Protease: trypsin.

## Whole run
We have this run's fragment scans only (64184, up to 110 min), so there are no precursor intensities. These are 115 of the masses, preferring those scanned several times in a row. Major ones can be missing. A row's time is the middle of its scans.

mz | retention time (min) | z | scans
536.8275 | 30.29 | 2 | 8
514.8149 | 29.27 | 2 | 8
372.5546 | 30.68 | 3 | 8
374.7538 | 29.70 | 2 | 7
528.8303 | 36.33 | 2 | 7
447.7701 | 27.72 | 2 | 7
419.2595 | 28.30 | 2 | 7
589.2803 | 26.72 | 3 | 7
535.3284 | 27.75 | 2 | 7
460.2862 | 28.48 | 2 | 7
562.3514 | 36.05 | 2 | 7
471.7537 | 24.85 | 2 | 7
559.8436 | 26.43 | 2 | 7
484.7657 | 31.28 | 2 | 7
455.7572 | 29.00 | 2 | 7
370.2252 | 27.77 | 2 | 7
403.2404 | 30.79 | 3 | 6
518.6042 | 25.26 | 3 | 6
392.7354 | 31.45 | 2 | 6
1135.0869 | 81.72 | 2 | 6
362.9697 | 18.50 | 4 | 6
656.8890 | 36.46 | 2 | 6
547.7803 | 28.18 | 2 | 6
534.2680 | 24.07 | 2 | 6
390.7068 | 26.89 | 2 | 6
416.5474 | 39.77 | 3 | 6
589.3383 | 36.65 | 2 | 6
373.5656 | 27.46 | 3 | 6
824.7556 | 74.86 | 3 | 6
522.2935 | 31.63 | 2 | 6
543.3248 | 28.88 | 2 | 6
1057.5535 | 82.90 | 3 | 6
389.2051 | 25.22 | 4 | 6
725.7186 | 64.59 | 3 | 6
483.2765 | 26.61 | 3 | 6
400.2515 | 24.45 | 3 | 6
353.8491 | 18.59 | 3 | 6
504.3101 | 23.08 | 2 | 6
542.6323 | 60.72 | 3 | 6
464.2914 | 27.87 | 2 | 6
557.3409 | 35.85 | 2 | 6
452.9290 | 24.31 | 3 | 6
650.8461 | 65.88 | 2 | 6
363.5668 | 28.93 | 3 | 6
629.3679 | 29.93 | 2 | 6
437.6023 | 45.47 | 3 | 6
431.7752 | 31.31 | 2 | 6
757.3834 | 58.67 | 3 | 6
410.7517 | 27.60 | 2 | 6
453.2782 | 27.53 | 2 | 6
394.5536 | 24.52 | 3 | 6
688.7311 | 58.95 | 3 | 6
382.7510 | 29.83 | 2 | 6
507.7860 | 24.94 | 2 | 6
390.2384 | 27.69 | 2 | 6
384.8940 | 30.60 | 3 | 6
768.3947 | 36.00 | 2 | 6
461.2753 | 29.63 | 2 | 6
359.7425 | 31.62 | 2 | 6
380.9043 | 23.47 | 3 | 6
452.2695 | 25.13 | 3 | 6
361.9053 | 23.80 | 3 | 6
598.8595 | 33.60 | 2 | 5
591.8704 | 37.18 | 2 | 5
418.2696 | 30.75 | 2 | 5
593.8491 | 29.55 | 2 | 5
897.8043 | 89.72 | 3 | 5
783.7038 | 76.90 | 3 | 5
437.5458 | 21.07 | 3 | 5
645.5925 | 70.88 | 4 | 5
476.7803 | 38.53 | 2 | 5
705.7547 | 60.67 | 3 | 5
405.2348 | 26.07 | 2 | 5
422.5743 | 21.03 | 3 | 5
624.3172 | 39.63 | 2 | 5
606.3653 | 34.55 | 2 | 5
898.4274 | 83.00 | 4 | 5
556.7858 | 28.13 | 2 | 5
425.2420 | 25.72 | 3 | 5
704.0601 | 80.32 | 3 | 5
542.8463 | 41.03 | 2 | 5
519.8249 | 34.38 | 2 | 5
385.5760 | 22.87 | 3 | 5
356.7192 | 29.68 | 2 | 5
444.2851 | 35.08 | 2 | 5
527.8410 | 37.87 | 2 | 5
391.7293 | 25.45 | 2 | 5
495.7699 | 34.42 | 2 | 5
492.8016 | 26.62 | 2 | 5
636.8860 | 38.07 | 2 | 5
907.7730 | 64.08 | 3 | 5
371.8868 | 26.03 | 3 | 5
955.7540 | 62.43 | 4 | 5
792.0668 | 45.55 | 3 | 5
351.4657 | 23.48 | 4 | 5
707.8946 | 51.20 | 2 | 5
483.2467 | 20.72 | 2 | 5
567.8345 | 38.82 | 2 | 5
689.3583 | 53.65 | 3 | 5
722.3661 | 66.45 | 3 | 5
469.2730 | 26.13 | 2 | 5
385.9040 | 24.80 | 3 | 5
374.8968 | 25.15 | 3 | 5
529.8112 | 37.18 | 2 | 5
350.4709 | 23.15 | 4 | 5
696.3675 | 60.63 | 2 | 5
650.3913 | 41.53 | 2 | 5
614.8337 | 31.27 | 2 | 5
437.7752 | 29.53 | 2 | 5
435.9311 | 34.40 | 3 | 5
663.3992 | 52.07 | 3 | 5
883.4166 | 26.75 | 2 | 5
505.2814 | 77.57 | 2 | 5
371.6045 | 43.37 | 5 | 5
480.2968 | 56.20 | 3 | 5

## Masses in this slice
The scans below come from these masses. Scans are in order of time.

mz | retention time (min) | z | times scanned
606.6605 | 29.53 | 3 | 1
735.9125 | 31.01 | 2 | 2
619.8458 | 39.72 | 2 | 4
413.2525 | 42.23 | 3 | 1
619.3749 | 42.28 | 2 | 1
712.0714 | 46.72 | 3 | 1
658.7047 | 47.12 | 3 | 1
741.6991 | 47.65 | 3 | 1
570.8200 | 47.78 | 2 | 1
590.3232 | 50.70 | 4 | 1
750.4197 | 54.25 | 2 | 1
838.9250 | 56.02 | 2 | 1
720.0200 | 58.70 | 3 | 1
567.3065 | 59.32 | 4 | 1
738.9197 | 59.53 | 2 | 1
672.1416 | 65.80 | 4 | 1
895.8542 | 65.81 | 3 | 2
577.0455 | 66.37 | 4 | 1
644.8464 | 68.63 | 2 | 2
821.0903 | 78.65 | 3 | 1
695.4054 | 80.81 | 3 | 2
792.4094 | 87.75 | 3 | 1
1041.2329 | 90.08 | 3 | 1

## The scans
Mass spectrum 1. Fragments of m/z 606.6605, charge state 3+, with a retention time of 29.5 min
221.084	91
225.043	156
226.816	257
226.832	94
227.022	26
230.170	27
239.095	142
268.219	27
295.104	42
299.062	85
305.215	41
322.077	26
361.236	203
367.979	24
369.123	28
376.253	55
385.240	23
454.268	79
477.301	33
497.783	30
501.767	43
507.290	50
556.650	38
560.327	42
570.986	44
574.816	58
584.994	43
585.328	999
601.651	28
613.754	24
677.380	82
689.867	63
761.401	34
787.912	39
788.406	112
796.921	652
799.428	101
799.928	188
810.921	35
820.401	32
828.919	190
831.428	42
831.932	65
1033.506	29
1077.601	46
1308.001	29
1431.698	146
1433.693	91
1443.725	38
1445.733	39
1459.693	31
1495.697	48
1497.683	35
Ion assignments:
305.22 → tag ion
361.24 → y3^2
376.25 → b1
454.27 → y5^2
477.30 → b2
497.78 → y6^2
585.33 → prec-CH4SO^3
677.38 → b4
1033.51 → b8-CH4SO
1077.60 → y7-CH4SO
Top hit: (+304.21)-ATEAM(+15.99)SADNK(+304.21)R
Posterior probability: 90%
Next best: -

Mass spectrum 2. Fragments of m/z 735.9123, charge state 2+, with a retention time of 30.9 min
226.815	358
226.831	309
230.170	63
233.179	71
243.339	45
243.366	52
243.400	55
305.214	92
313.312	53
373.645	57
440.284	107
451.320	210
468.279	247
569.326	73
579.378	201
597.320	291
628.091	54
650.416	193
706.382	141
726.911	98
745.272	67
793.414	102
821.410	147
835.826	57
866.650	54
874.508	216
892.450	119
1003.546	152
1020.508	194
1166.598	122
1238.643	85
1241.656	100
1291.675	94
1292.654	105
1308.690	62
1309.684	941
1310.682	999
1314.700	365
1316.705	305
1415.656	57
Ion assignments:
305.21 → tag ion
440.28 → a1
451.32 → y1
468.28 → b1
569.33 → a2
579.38 → y2
597.32 → b2
650.42 → y3
706.38 → a3
726.91 → prec-H2O^2
793.41 → a4
821.41 → b4
874.51 → y5
892.45 → b5
1003.55 → y6
1020.51 → b6
Top hit: (+304.21)-YEHSAQK(+304.21)
Posterior probability: 98%
Next best: -

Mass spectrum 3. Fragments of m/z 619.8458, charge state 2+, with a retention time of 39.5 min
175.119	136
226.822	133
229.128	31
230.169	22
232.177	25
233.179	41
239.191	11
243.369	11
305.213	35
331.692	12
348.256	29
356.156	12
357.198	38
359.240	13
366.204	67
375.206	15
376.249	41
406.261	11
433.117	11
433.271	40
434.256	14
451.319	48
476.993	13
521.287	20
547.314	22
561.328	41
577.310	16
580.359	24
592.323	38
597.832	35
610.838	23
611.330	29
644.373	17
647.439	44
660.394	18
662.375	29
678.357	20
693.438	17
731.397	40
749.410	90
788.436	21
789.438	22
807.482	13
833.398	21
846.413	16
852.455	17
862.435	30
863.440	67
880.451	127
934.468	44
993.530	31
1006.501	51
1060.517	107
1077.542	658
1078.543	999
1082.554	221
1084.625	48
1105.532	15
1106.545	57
Ion assignments:
175.12 → y1
229.13 → y2-NH3
305.21 → tag ion
348.26 → a1
359.24 → y3
376.25 → b1
433.27 → b2
561.33 → b3
577.31 → y5
610.84 → prec-H2O^2
611.33 → prec-NH3^2
644.37 → b4-H2O
662.38 → b4
678.36 → y6
731.40 → b5-H2O
749.41 → b5
846.41 → y8-NH3
852.46 → a6
862.44 → b6-H2O
863.44 → y8
880.45 → b6
993.53 → b7
Top hit: (+304.21)-AGQTSMIAR
Posterior probability: 99%
Next best: -

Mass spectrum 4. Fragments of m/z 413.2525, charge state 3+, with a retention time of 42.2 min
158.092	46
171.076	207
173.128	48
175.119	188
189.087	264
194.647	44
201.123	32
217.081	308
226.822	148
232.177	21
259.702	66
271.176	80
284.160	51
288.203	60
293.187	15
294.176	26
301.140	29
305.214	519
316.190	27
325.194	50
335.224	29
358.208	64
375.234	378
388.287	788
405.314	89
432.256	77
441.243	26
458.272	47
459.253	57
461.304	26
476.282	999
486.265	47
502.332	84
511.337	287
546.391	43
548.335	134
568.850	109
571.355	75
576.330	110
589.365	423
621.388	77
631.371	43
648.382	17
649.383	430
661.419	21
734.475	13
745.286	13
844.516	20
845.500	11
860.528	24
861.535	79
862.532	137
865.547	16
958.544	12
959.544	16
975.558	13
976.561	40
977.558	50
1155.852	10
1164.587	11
Ion assignments:
158.09 → y1-NH3
173.13 → internal-SL-CO
175.12 → y1
189.09 → a2
201.12 → internal-SL
217.08 → b2
271.18 → y2-NH3
288.20 → y2
305.21 → tag ion
316.19 → b3-H2O^2
325.19 → b3^2
358.21 → y3-NH3
375.23 → y3
432.26 → b5^2
458.27 → y4-H2O
459.25 → y4-NH3
476.28 → y4
502.33 → y6-H2O^2
511.34 → y6^2
546.39 → internal-K(+304.21)L
548.34 → internal-DK(+304.21)
568.85 → y7^2
571.36 → y5-H2O
589.37 → y5
621.39 → a3
631.37 → b3-H2O
649.38 → b3
661.42 → internal-DK(+304.21)L
734.48 → internal-K(+304.21)LTS
845.50 → b5-H2O
Top hit: TDK(+304.21)LTSLR
Posterior probability: 99%
Next best: -

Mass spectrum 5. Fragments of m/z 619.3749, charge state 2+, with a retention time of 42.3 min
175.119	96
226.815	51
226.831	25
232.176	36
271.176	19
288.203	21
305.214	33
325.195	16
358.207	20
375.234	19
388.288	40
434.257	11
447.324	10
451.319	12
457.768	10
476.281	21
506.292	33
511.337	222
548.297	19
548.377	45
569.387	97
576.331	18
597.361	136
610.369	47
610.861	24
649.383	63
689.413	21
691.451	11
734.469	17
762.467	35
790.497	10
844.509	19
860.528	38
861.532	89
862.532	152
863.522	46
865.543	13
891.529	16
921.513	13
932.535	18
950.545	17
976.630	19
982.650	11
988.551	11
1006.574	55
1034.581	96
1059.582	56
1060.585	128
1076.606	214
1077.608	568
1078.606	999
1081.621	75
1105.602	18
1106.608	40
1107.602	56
The same neutral mass as scan 4, in a different charge state and at about the same time. Shared peaks include that scan's b3, y1, y2, y3, y4 and y6^2.
Ion assignments:
175.12 → y1
271.18 → y2-NH3
288.20 → y2
305.21 → tag ion
358.21 → y3-NH3
375.23 → y3
476.28 → y4
511.34 → y6^2
610.37 → prec-H2O^2
610.86 → prec-NH3^2
649.38 → b3
734.47 → a4
762.47 → b4
863.52 → b5
932.54 → b6-H2O
950.55 → b6
Top hit: TDK(+304.21)LTSLR
Posterior probability: 99%
Next best: -

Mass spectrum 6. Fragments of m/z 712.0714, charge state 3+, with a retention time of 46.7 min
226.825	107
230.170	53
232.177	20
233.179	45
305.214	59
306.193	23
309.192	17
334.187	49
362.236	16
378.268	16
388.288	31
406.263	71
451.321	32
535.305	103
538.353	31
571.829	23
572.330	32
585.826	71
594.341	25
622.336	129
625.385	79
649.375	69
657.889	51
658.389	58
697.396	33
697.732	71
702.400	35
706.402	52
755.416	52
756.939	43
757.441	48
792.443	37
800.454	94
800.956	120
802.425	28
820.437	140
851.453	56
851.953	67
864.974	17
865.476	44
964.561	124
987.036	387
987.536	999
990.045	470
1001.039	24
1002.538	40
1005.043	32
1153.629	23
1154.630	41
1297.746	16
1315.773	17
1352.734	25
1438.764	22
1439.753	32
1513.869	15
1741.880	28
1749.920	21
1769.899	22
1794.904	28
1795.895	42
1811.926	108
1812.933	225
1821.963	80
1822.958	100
Ion assignments:
305.21 → tag ion
378.27 → a1
406.26 → b1
451.32 → y1
535.31 → b2
538.35 → y2
585.83 → b8^2
594.34 → a3
622.34 → b3
625.39 → y3
649.38 → y9-NH3^2
657.89 → y9^2
658.39 → y9^2 13C
706.40 → prec-NH3^3
755.42 → b11^2
756.94 → y11^2
757.44 → y11^2 13C
792.44 → a5
800.45 → y12^2
800.96 → y12^2 13C
802.43 → b5-H2O
820.44 → b5
864.97 → y13^2
964.56 → y6
1297.75 → y9-NH3
Top hit: (+304.21)-TESPTPPRPLESSK(+304.21)
Posterior probability: 99%
Next best: -

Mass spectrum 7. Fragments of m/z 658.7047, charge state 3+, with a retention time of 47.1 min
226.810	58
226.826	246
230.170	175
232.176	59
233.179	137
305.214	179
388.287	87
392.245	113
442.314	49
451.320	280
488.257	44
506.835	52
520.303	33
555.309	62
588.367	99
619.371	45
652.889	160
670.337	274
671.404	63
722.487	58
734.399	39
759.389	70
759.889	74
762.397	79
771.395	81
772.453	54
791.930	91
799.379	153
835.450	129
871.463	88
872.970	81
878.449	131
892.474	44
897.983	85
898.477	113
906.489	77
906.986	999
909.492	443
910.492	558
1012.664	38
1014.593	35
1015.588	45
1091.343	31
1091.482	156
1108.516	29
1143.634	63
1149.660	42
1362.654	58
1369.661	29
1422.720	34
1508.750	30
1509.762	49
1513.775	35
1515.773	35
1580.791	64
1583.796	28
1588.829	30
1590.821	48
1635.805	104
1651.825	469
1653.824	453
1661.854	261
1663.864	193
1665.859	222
Ion assignments:
305.21 → tag ion
392.25 → b1
442.31 → y2^2
451.32 → y1
506.84 → y3^2
555.31 → b2
588.37 → y4^2
652.89 → y5^2
670.34 → b3
762.40 → b7^2
791.93 → y7^2
799.38 → b4
1012.66 → y3
1091.48 → b6
Top hit: (+304.21)-SYDEYEK(+304.21)K(+304.21)
Posterior probability: 99%
Next best: -

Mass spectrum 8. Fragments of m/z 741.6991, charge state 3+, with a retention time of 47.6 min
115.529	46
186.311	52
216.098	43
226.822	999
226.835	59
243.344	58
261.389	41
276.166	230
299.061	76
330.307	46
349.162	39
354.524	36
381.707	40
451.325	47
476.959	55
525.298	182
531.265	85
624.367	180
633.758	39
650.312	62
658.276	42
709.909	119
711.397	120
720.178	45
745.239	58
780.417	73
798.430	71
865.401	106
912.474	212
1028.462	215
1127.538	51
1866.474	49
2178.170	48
Ion assignments:
216.10 → internal-SQ
276.17 → y2
525.30 → b2
624.37 → b3
650.31 → y6
711.40 → b4
780.42 → b5-H2O
798.43 → b5
865.40 → y8
912.47 → b6
1028.46 → y9
1127.54 → y10
Top hit: (+304.21)-GYVSSNPSVYSQSTADTR
Posterior probability: 99%
Next best: -

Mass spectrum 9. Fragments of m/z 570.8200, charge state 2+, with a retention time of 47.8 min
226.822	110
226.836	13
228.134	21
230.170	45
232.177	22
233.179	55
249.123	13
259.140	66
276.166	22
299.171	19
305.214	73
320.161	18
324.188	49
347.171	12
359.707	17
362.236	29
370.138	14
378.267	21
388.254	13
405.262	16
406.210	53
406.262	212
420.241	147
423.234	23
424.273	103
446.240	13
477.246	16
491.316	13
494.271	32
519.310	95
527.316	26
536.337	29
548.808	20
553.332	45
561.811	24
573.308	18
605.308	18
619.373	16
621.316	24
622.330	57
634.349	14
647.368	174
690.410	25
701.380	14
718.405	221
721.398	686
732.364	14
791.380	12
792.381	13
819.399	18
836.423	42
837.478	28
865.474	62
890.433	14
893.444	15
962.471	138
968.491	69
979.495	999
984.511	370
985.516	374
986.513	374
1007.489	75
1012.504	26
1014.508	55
Ion assignments:
259.14 → y2-NH3
276.17 → y2
299.17 → internal-VQA
305.21 → tag ion
320.16 → internal-AFT
347.17 → internal-QAF
406.21 → y3-NH3
420.24 → b1
423.23 → y3
446.24 → internal-VQAF
477.25 → y4-NH3
491.32 → a2
494.27 → y4
519.31 → b2
561.81 → prec-H2O^2
605.31 → y5-NH3
619.37 → a3
622.33 → y5
647.37 → b3
690.41 → a4
701.38 → b4-NH3
718.41 → b4
721.40 → y6
837.48 → a5
865.47 → b5
Top hit: (+304.21)-DVQAFTR
Posterior probability: 99%
Next best: -

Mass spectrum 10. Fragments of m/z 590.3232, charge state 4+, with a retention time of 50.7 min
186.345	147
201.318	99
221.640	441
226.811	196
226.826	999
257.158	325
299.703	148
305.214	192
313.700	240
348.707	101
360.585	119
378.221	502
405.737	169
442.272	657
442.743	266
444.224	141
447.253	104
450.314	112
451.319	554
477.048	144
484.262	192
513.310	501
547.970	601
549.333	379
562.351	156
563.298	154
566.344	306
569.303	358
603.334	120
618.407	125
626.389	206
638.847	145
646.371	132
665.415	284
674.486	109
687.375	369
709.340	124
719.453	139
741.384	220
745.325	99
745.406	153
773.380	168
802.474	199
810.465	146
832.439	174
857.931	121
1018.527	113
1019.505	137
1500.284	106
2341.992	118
Ion assignments:
221.64 → b1^2
257.16 → b2^2
305.21 → tag ion
313.70 → b3^2
378.22 → b4^2
442.27 → b1
442.74 → b5^2
444.22 → internal-PAFQ
451.32 → y1
484.26 → b6-H2O^2
513.31 → b2
566.34 → y2
603.33 → y7^2
626.39 → b3
638.85 → y8^2
665.42 → y3
687.38 → y9^2
709.34 → internal-PAFQQH
802.47 → y4
857.93 → y12-H2O^2
Top hit: (+304.21)-HALEETPAFQQHVDK(+304.21)
Posterior probability: 99%
Next best: -

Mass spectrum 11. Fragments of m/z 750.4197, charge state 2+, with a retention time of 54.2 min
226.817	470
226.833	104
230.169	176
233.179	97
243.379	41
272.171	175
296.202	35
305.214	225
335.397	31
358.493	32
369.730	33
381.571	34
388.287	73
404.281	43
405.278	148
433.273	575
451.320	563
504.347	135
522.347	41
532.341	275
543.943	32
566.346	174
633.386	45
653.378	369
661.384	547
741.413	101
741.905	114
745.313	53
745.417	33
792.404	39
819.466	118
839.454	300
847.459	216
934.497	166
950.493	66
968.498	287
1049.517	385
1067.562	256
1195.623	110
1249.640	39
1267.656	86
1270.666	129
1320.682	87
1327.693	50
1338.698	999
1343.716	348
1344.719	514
Ion assignments:
305.21 → tag ion
405.28 → a1
433.27 → b1
451.32 → y1
504.35 → a2
532.34 → b2
566.35 → y2
633.39 → a3
653.38 → y3
661.38 → b3
741.41 → prec-H2O^2
741.91 → prec-NH3^2
819.47 → a4
839.45 → y4
847.46 → b4
934.50 → b5
950.49 → y5-H2O
968.50 → y5
1049.52 → b6
1067.56 → y6
Top hit: (+304.21)-QVEWSDK(+304.21)
Posterior probability: 99%
Next best: -

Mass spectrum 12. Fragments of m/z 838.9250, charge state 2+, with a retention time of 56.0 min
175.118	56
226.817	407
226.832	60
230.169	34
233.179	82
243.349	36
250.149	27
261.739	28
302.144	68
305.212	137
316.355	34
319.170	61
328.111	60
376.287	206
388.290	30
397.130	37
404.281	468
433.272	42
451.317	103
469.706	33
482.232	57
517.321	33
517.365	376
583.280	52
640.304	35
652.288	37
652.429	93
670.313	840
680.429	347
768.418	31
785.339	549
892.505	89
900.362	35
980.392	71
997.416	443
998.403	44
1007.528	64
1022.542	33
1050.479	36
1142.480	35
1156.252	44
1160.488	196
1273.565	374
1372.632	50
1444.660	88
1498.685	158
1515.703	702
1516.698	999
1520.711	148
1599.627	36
Ion assignments:
175.12 → y1
302.14 → y3-NH3
305.21 → tag ion
319.17 → y3
328.11 → internal-PDD
376.29 → a1
404.28 → b1
482.23 → y4
517.37 → b2
583.28 → y5
652.43 → a3
670.31 → y6
680.43 → b3
785.34 → y7
892.51 → b5
900.36 → y8
980.39 → y9-NH3
997.42 → y9
1007.53 → b6
1142.48 → y10-H2O
1160.49 → y10
1273.57 → y11
Top hit: (+304.21)-VLYPDDSTYSGR
Posterior probability: 99%
Next best: -

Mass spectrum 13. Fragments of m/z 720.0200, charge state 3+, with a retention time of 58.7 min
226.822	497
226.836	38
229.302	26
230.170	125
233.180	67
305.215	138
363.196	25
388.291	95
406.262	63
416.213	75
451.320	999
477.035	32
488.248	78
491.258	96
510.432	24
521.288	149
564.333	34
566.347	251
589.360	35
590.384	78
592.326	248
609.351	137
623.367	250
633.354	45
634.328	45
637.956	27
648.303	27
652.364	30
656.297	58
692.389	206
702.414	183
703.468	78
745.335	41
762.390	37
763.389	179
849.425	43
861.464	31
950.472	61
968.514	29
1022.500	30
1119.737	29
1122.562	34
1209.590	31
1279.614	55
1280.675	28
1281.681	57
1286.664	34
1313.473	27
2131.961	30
Ion assignments:
305.22 → tag ion
416.21 → y7-H2O^2
521.29 → b2
564.33 → a3
592.33 → b3
634.33 → y5
762.39 → y6
763.39 → b5
849.43 → y7
950.47 → y8
1122.56 → y10
1209.59 → y11
Top hit: (+304.21)-DTAGNWSTATSQATWTR
Posterior probability: 95%
Next best: -

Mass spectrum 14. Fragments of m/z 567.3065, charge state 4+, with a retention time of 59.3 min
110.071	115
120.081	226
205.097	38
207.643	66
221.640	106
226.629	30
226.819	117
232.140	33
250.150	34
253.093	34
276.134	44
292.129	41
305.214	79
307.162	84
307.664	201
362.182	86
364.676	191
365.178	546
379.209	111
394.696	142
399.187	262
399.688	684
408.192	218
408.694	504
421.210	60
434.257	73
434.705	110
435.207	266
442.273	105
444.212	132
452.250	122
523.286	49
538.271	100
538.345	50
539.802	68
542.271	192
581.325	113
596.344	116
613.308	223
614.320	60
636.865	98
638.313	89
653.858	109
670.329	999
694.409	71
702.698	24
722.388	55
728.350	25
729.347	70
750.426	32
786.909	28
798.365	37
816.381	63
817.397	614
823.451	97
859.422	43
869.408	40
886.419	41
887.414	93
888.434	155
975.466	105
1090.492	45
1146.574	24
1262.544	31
Ion assignments:
110.07 → imm(H)
120.08 → imm(F)
305.21 → tag ion
434.26 → b1
538.27 → b6^2
539.80 → y7^2
581.33 → b2
596.34 → y8^2
614.32 → b8-H2O^2
653.86 → y9^2
694.41 → b3
722.39 → y10^2
786.91 → y11^2
823.45 → b4
Top hit: (+304.21)-EFIEHDLGPEGMK(+304.21)R
Posterior probability: 80%
Next best: -

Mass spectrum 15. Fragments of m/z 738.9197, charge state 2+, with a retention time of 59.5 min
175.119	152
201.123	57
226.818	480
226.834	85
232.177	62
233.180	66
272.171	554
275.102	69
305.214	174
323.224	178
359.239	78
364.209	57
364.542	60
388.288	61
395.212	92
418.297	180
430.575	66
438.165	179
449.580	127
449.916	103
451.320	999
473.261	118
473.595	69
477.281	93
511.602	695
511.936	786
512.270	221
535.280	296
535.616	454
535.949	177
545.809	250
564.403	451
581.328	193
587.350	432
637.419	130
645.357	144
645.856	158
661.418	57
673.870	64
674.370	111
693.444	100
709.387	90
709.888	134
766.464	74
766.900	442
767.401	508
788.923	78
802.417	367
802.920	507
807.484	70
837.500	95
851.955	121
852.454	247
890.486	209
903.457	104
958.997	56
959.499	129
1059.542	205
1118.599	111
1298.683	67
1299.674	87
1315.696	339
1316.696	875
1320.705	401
Ion assignments:
175.12 → y1
305.21 → tag ion
359.24 → y3
418.30 → b1
587.35 → y5
661.42 → b4
890.49 → b6
903.46 → y8
1059.54 → y10
1118.60 → b8
Top hit: (+304.21)-LGVSNDVELAR
Posterior probability: 90%
Next best: -

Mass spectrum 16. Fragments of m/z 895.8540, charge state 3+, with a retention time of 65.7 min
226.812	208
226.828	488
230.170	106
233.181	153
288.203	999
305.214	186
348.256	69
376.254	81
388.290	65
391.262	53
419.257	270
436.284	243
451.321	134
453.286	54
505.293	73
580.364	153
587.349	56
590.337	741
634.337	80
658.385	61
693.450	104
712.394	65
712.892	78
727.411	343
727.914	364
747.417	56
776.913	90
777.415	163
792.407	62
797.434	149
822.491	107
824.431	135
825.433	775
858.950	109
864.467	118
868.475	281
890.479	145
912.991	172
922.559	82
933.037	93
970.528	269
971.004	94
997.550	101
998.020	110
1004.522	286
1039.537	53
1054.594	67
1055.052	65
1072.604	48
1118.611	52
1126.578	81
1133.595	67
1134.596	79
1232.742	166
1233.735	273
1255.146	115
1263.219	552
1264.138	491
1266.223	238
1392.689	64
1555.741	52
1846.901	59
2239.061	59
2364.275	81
Ion assignments:
305.21 → tag ion
348.26 → a1
376.25 → b1
451.32 → y1
505.29 → b2
580.36 → y2
634.34 → b3
693.45 → y3
727.41 → b8^2
727.91 → b8^2 13C
792.41 → b5
822.49 → y4
1232.74 → y8
Top hit: (+304.21)-AEESAQTK(+304.21)PTLVELEK(+304.21)
Posterior probability: 90%
Next best: -

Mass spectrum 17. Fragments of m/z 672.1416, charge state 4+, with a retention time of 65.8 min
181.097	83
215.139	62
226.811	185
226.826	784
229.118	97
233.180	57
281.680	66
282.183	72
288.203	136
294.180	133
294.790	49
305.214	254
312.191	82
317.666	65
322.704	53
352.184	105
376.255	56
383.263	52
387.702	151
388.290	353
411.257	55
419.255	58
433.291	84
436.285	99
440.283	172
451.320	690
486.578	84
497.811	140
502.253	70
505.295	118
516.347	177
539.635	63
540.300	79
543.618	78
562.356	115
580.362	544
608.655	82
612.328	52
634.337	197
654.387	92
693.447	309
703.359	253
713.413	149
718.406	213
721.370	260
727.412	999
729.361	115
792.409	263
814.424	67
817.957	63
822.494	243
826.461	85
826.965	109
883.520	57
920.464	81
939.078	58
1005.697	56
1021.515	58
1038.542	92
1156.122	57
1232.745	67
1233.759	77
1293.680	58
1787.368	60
The same neutral mass as scan 16, in a different charge state and at about the same time. Recurring here: scan 16's b3, b5, b8^2, y1, y2, y3, y4 and y8.
Ion assignments:
215.14 → internal-TL
229.12 → internal-VE
281.68 → y2-H2O^2
294.18 → internal-PTL-H2O
305.21 → tag ion
312.19 → internal-PTL
376.26 → b1
451.32 → y1
505.30 → b2
540.30 → internal-PTLVE
562.36 → y2-H2O
580.36 → y2
634.34 → b3
693.45 → y3
703.36 → b4-H2O
718.41 → b8-H2O^2
721.37 → b4
727.41 → b8^2
792.41 → b5
822.49 → y4
826.46 → b10^2
826.97 → b10^2 13C
920.46 → b6
1021.52 → b7
1232.75 → y8
Top hit: (+304.21)-AEESAQTK(+304.21)PTLVELEK(+304.21)
Posterior probability: 99%
Next best: -

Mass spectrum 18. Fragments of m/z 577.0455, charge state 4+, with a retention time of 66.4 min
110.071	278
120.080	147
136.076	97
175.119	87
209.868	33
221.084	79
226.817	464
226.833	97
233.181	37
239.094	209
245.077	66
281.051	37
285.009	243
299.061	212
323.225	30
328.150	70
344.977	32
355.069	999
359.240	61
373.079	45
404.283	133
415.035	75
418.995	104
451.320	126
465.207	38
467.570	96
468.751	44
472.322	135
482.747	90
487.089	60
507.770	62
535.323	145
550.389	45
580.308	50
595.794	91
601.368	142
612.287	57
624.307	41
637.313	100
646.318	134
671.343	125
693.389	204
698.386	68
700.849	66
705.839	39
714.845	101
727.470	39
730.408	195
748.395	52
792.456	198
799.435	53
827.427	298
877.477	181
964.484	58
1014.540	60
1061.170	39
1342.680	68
Ion assignments:
110.07 → imm(H)
120.08 → imm(F)
136.08 → imm(Y)
175.12 → y1
328.15 → internal-PET
359.24 → y3
404.28 → b1
465.21 → internal-HPET
472.32 → y4
482.75 → b5^2
507.77 → y8^2
535.32 → b2
595.79 → b7^2
601.37 → y5
637.31 → b8-H2O^2
646.32 → b8^2
671.34 → y11^2
698.39 → b3
705.84 → b9-H2O^2
714.85 → b9^2
730.41 → y6
799.44 → a4
827.43 → b4
877.48 → y7
964.48 → b5
1014.54 → y8
Top hit: (+304.21)-VMYEHPETHFEELALR
Posterior probability: 99%
Next best: -

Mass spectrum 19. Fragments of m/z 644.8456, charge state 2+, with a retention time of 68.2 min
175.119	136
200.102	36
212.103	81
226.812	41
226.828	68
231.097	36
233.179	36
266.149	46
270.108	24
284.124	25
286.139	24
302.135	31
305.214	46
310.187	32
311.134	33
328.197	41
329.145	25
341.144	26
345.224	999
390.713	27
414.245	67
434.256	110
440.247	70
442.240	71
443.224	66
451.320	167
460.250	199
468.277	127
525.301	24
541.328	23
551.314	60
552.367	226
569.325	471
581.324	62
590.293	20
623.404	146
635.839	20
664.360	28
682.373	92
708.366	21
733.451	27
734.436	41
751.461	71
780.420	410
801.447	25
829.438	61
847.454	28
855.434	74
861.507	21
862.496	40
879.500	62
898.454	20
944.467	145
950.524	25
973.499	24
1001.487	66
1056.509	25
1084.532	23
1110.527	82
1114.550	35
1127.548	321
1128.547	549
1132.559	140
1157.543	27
Ion assignments:
175.12 → y1
286.14 → internal-N(+0.98)GI
305.21 → tag ion
328.20 → y3-NH3
345.22 → y3
434.26 → b1
442.24 → y4-H2O
443.22 → y4-NH3
460.25 → y4
581.32 → b2
590.29 → y5-NH3
635.84 → prec-H2O^2
664.36 → b3-H2O
682.37 → b3
708.37 → y6
801.45 → a4
829.44 → b4
855.43 → y7
944.47 → b5
973.50 → a6
1001.49 → b6
Top hit: (+304.21)-EFTFN(+0.98)GIR
Posterior probability: 99%
Next best: -

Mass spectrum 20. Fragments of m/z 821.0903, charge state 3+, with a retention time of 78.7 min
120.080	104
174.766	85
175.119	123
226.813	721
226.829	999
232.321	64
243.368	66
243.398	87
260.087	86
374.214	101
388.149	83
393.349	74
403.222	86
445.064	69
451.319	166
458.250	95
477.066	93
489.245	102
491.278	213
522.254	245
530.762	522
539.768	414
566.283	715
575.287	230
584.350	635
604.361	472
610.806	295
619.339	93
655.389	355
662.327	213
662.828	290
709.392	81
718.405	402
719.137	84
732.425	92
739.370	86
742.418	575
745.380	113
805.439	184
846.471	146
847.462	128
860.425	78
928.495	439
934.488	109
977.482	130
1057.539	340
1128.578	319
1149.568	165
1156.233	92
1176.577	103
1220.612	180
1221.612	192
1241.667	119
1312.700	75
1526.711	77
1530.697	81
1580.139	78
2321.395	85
Ion assignments:
175.12 → y1
260.09 → internal-SGD
374.21 → y3
491.28 → b2
584.35 → y5
604.36 → b3
655.39 → y6
718.41 → b4
742.42 → y7
805.44 → b5
928.50 → y8
977.48 → b7
1057.54 → y9
1128.58 → y10
1149.57 → b9
1220.61 → b10
1221.61 → b10 13C
1241.67 → y11
1312.70 → y12
Top hit: (+304.21)-DALNSGDTAALAEWSAPIQAR
Posterior probability: 99%
Next best: -

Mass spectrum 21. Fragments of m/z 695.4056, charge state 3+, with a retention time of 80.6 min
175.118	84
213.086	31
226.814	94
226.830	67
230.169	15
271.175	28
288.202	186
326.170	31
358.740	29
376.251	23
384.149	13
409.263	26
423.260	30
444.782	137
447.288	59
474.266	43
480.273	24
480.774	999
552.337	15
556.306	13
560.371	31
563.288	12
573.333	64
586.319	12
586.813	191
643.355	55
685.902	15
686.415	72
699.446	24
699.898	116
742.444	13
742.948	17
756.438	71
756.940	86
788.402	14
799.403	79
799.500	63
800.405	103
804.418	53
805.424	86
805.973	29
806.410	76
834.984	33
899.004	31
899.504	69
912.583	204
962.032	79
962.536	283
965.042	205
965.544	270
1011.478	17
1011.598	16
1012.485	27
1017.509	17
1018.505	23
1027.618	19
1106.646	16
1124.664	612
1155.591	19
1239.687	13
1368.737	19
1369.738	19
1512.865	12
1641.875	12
Ion assignments:
175.12 → y1
213.09 → internal-DP
271.18 → y2-NH3
288.20 → y2
326.17 → internal-PDI
358.74 → b4^2
376.25 → b1
423.26 → b5^2
447.29 → b2
474.27 → y4
480.77 → b6^2
552.34 → internal-PDILL
556.31 → y5-NH3
560.37 → b3
573.33 → y5
586.81 → b8^2
643.36 → b9^2
686.42 → y6
699.45 → b4-NH3
699.90 → b10^2
756.44 → b11^2
756.94 → b11^2 13C
799.50 → y7
805.97 → b12^2
899.00 → b14^2
912.58 → y8
1027.62 → y9
1106.65 → y10-H2O
1124.66 → y10
1155.59 → b8-NH3
1239.69 → y11
1368.74 → y12
1369.74 → y12 13C
Top hit: (+304.21)-AALREDPDILLVGELR
Posterior probability: 99%
Next best: -

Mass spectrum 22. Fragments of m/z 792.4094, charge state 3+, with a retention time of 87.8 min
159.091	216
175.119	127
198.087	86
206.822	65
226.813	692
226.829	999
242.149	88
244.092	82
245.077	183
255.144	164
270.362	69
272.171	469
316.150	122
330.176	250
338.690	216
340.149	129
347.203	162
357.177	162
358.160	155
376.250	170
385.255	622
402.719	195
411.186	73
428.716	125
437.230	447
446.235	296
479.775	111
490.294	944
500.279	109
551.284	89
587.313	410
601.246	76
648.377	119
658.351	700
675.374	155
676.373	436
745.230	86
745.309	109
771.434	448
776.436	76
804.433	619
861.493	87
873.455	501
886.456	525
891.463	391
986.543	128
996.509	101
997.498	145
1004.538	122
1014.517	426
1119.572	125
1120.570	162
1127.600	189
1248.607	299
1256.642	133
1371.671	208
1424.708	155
Ion assignments:
159.09 → imm(W)
175.12 → y1
242.15 → internal-LQ
244.09 → internal-QD
245.08 → internal-DE
255.14 → y2-NH3
272.17 → y2
316.15 → internal-SID
340.15 → internal-IDE-H2O
357.18 → internal-LQD
358.16 → internal-IDE
376.25 → b1
385.26 → y3
490.29 → b2
500.28 → y4
587.31 → y5
648.38 → a3
658.35 → y6
676.37 → b3
771.43 → y7
776.44 → a4
804.43 → b4
873.46 → b5-H2O
886.46 → y8
891.46 → b5
986.54 → b6-H2O
996.51 → y9-H2O
997.50 → y9-NH3
1004.54 → b6
1014.52 → y9
1119.57 → b7
1120.57 → b7 13C
1127.60 → y10
1248.61 → b8
1256.64 → y11
1371.67 → y12
Top hit: (+304.21)-ANWQSIDELQDIASDLPR
Posterior probability: 99%
Next best: -

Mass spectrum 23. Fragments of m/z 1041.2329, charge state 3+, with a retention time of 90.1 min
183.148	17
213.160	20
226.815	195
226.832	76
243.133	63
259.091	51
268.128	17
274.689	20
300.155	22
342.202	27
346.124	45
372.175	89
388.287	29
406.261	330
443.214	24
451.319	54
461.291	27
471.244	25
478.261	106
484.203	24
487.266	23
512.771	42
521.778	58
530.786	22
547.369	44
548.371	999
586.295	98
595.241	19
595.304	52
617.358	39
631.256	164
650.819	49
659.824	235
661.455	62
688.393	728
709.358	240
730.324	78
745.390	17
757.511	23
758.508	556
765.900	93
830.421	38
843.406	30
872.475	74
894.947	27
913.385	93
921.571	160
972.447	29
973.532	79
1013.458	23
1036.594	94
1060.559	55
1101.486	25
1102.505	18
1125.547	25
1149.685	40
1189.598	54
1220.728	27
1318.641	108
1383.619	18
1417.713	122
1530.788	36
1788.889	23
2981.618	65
Ion assignments:
213.16 → internal-VL
243.13 → internal-LE
259.09 → internal-EE
274.69 → y2^2
300.16 → internal-ALD
342.20 → internal-EVL
346.12 → internal-SEE
372.18 → internal-LEE
406.26 → b1
443.21 → internal-EELA
451.32 → y1
461.29 → y5^2
471.24 → internal-EEVL
548.37 → y2
617.36 → b4
631.26 → internal-PSTSEE
661.46 → y3
688.39 → b5
758.51 → y4
872.48 → b7
921.57 → y5
973.53 → b8
1036.59 → y6
1060.56 → b9
1149.69 → y7
1189.60 → b10
1220.73 → y8
1318.64 → b11
1417.71 → b12
1530.79 → b13
1788.89 → b15
Top hit: (+304.21)-TPGGAPSTSEEVLEELALDYPLPK(+304.21)
Posterior probability: 99%
Next best: -

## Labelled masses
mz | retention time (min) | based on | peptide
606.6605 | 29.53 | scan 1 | (+304.21)-ATEAM(+15.99)SADNK(+304.21)R
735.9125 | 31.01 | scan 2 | (+304.21)-YEHSAQK(+304.21)
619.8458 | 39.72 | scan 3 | (+304.21)-AGQTSMIAR
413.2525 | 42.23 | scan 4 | TDK(+304.21)LTSLR
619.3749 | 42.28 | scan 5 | TDK(+304.21)LTSLR
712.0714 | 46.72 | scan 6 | (+304.21)-TESPTPPRPLESSK(+304.21)
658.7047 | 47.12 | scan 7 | (+304.21)-SYDEYEK(+304.21)K(+304.21)
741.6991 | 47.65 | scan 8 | (+304.21)-GYVSSNPSVYSQSTADTR
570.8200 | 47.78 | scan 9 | (+304.21)-DVQAFTR
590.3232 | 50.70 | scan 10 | (+304.21)-HALEETPAFQQHVDK(+304.21)
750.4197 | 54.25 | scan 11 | (+304.21)-QVEWSDK(+304.21)
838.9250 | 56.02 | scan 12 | (+304.21)-VLYPDDSTYSGR
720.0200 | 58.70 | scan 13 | (+304.21)-DTAGNWSTATSQATWTR
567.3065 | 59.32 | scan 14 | (+304.21)-EFIEHDLGPEGMK(+304.21)R (uncertain)
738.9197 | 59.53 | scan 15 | (+304.21)-LGVSNDVELAR
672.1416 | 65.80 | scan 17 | (+304.21)-AEESAQTK(+304.21)PTLVELEK(+304.21)
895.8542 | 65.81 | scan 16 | (+304.21)-AEESAQTK(+304.21)PTLVELEK(+304.21)
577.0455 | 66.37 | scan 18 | (+304.21)-VMYEHPETHFEELALR
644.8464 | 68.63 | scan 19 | (+304.21)-EFTFN(+0.98)GIR
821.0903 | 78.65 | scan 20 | (+304.21)-DALNSGDTAALAEWSAPIQAR
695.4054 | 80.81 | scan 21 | (+304.21)-AALREDPDILLVGELR
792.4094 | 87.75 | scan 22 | (+304.21)-ANWQSIDELQDIASDLPR
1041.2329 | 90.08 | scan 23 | (+304.21)-TPGGAPSTSEEVLEELALDYPLPK(+304.21)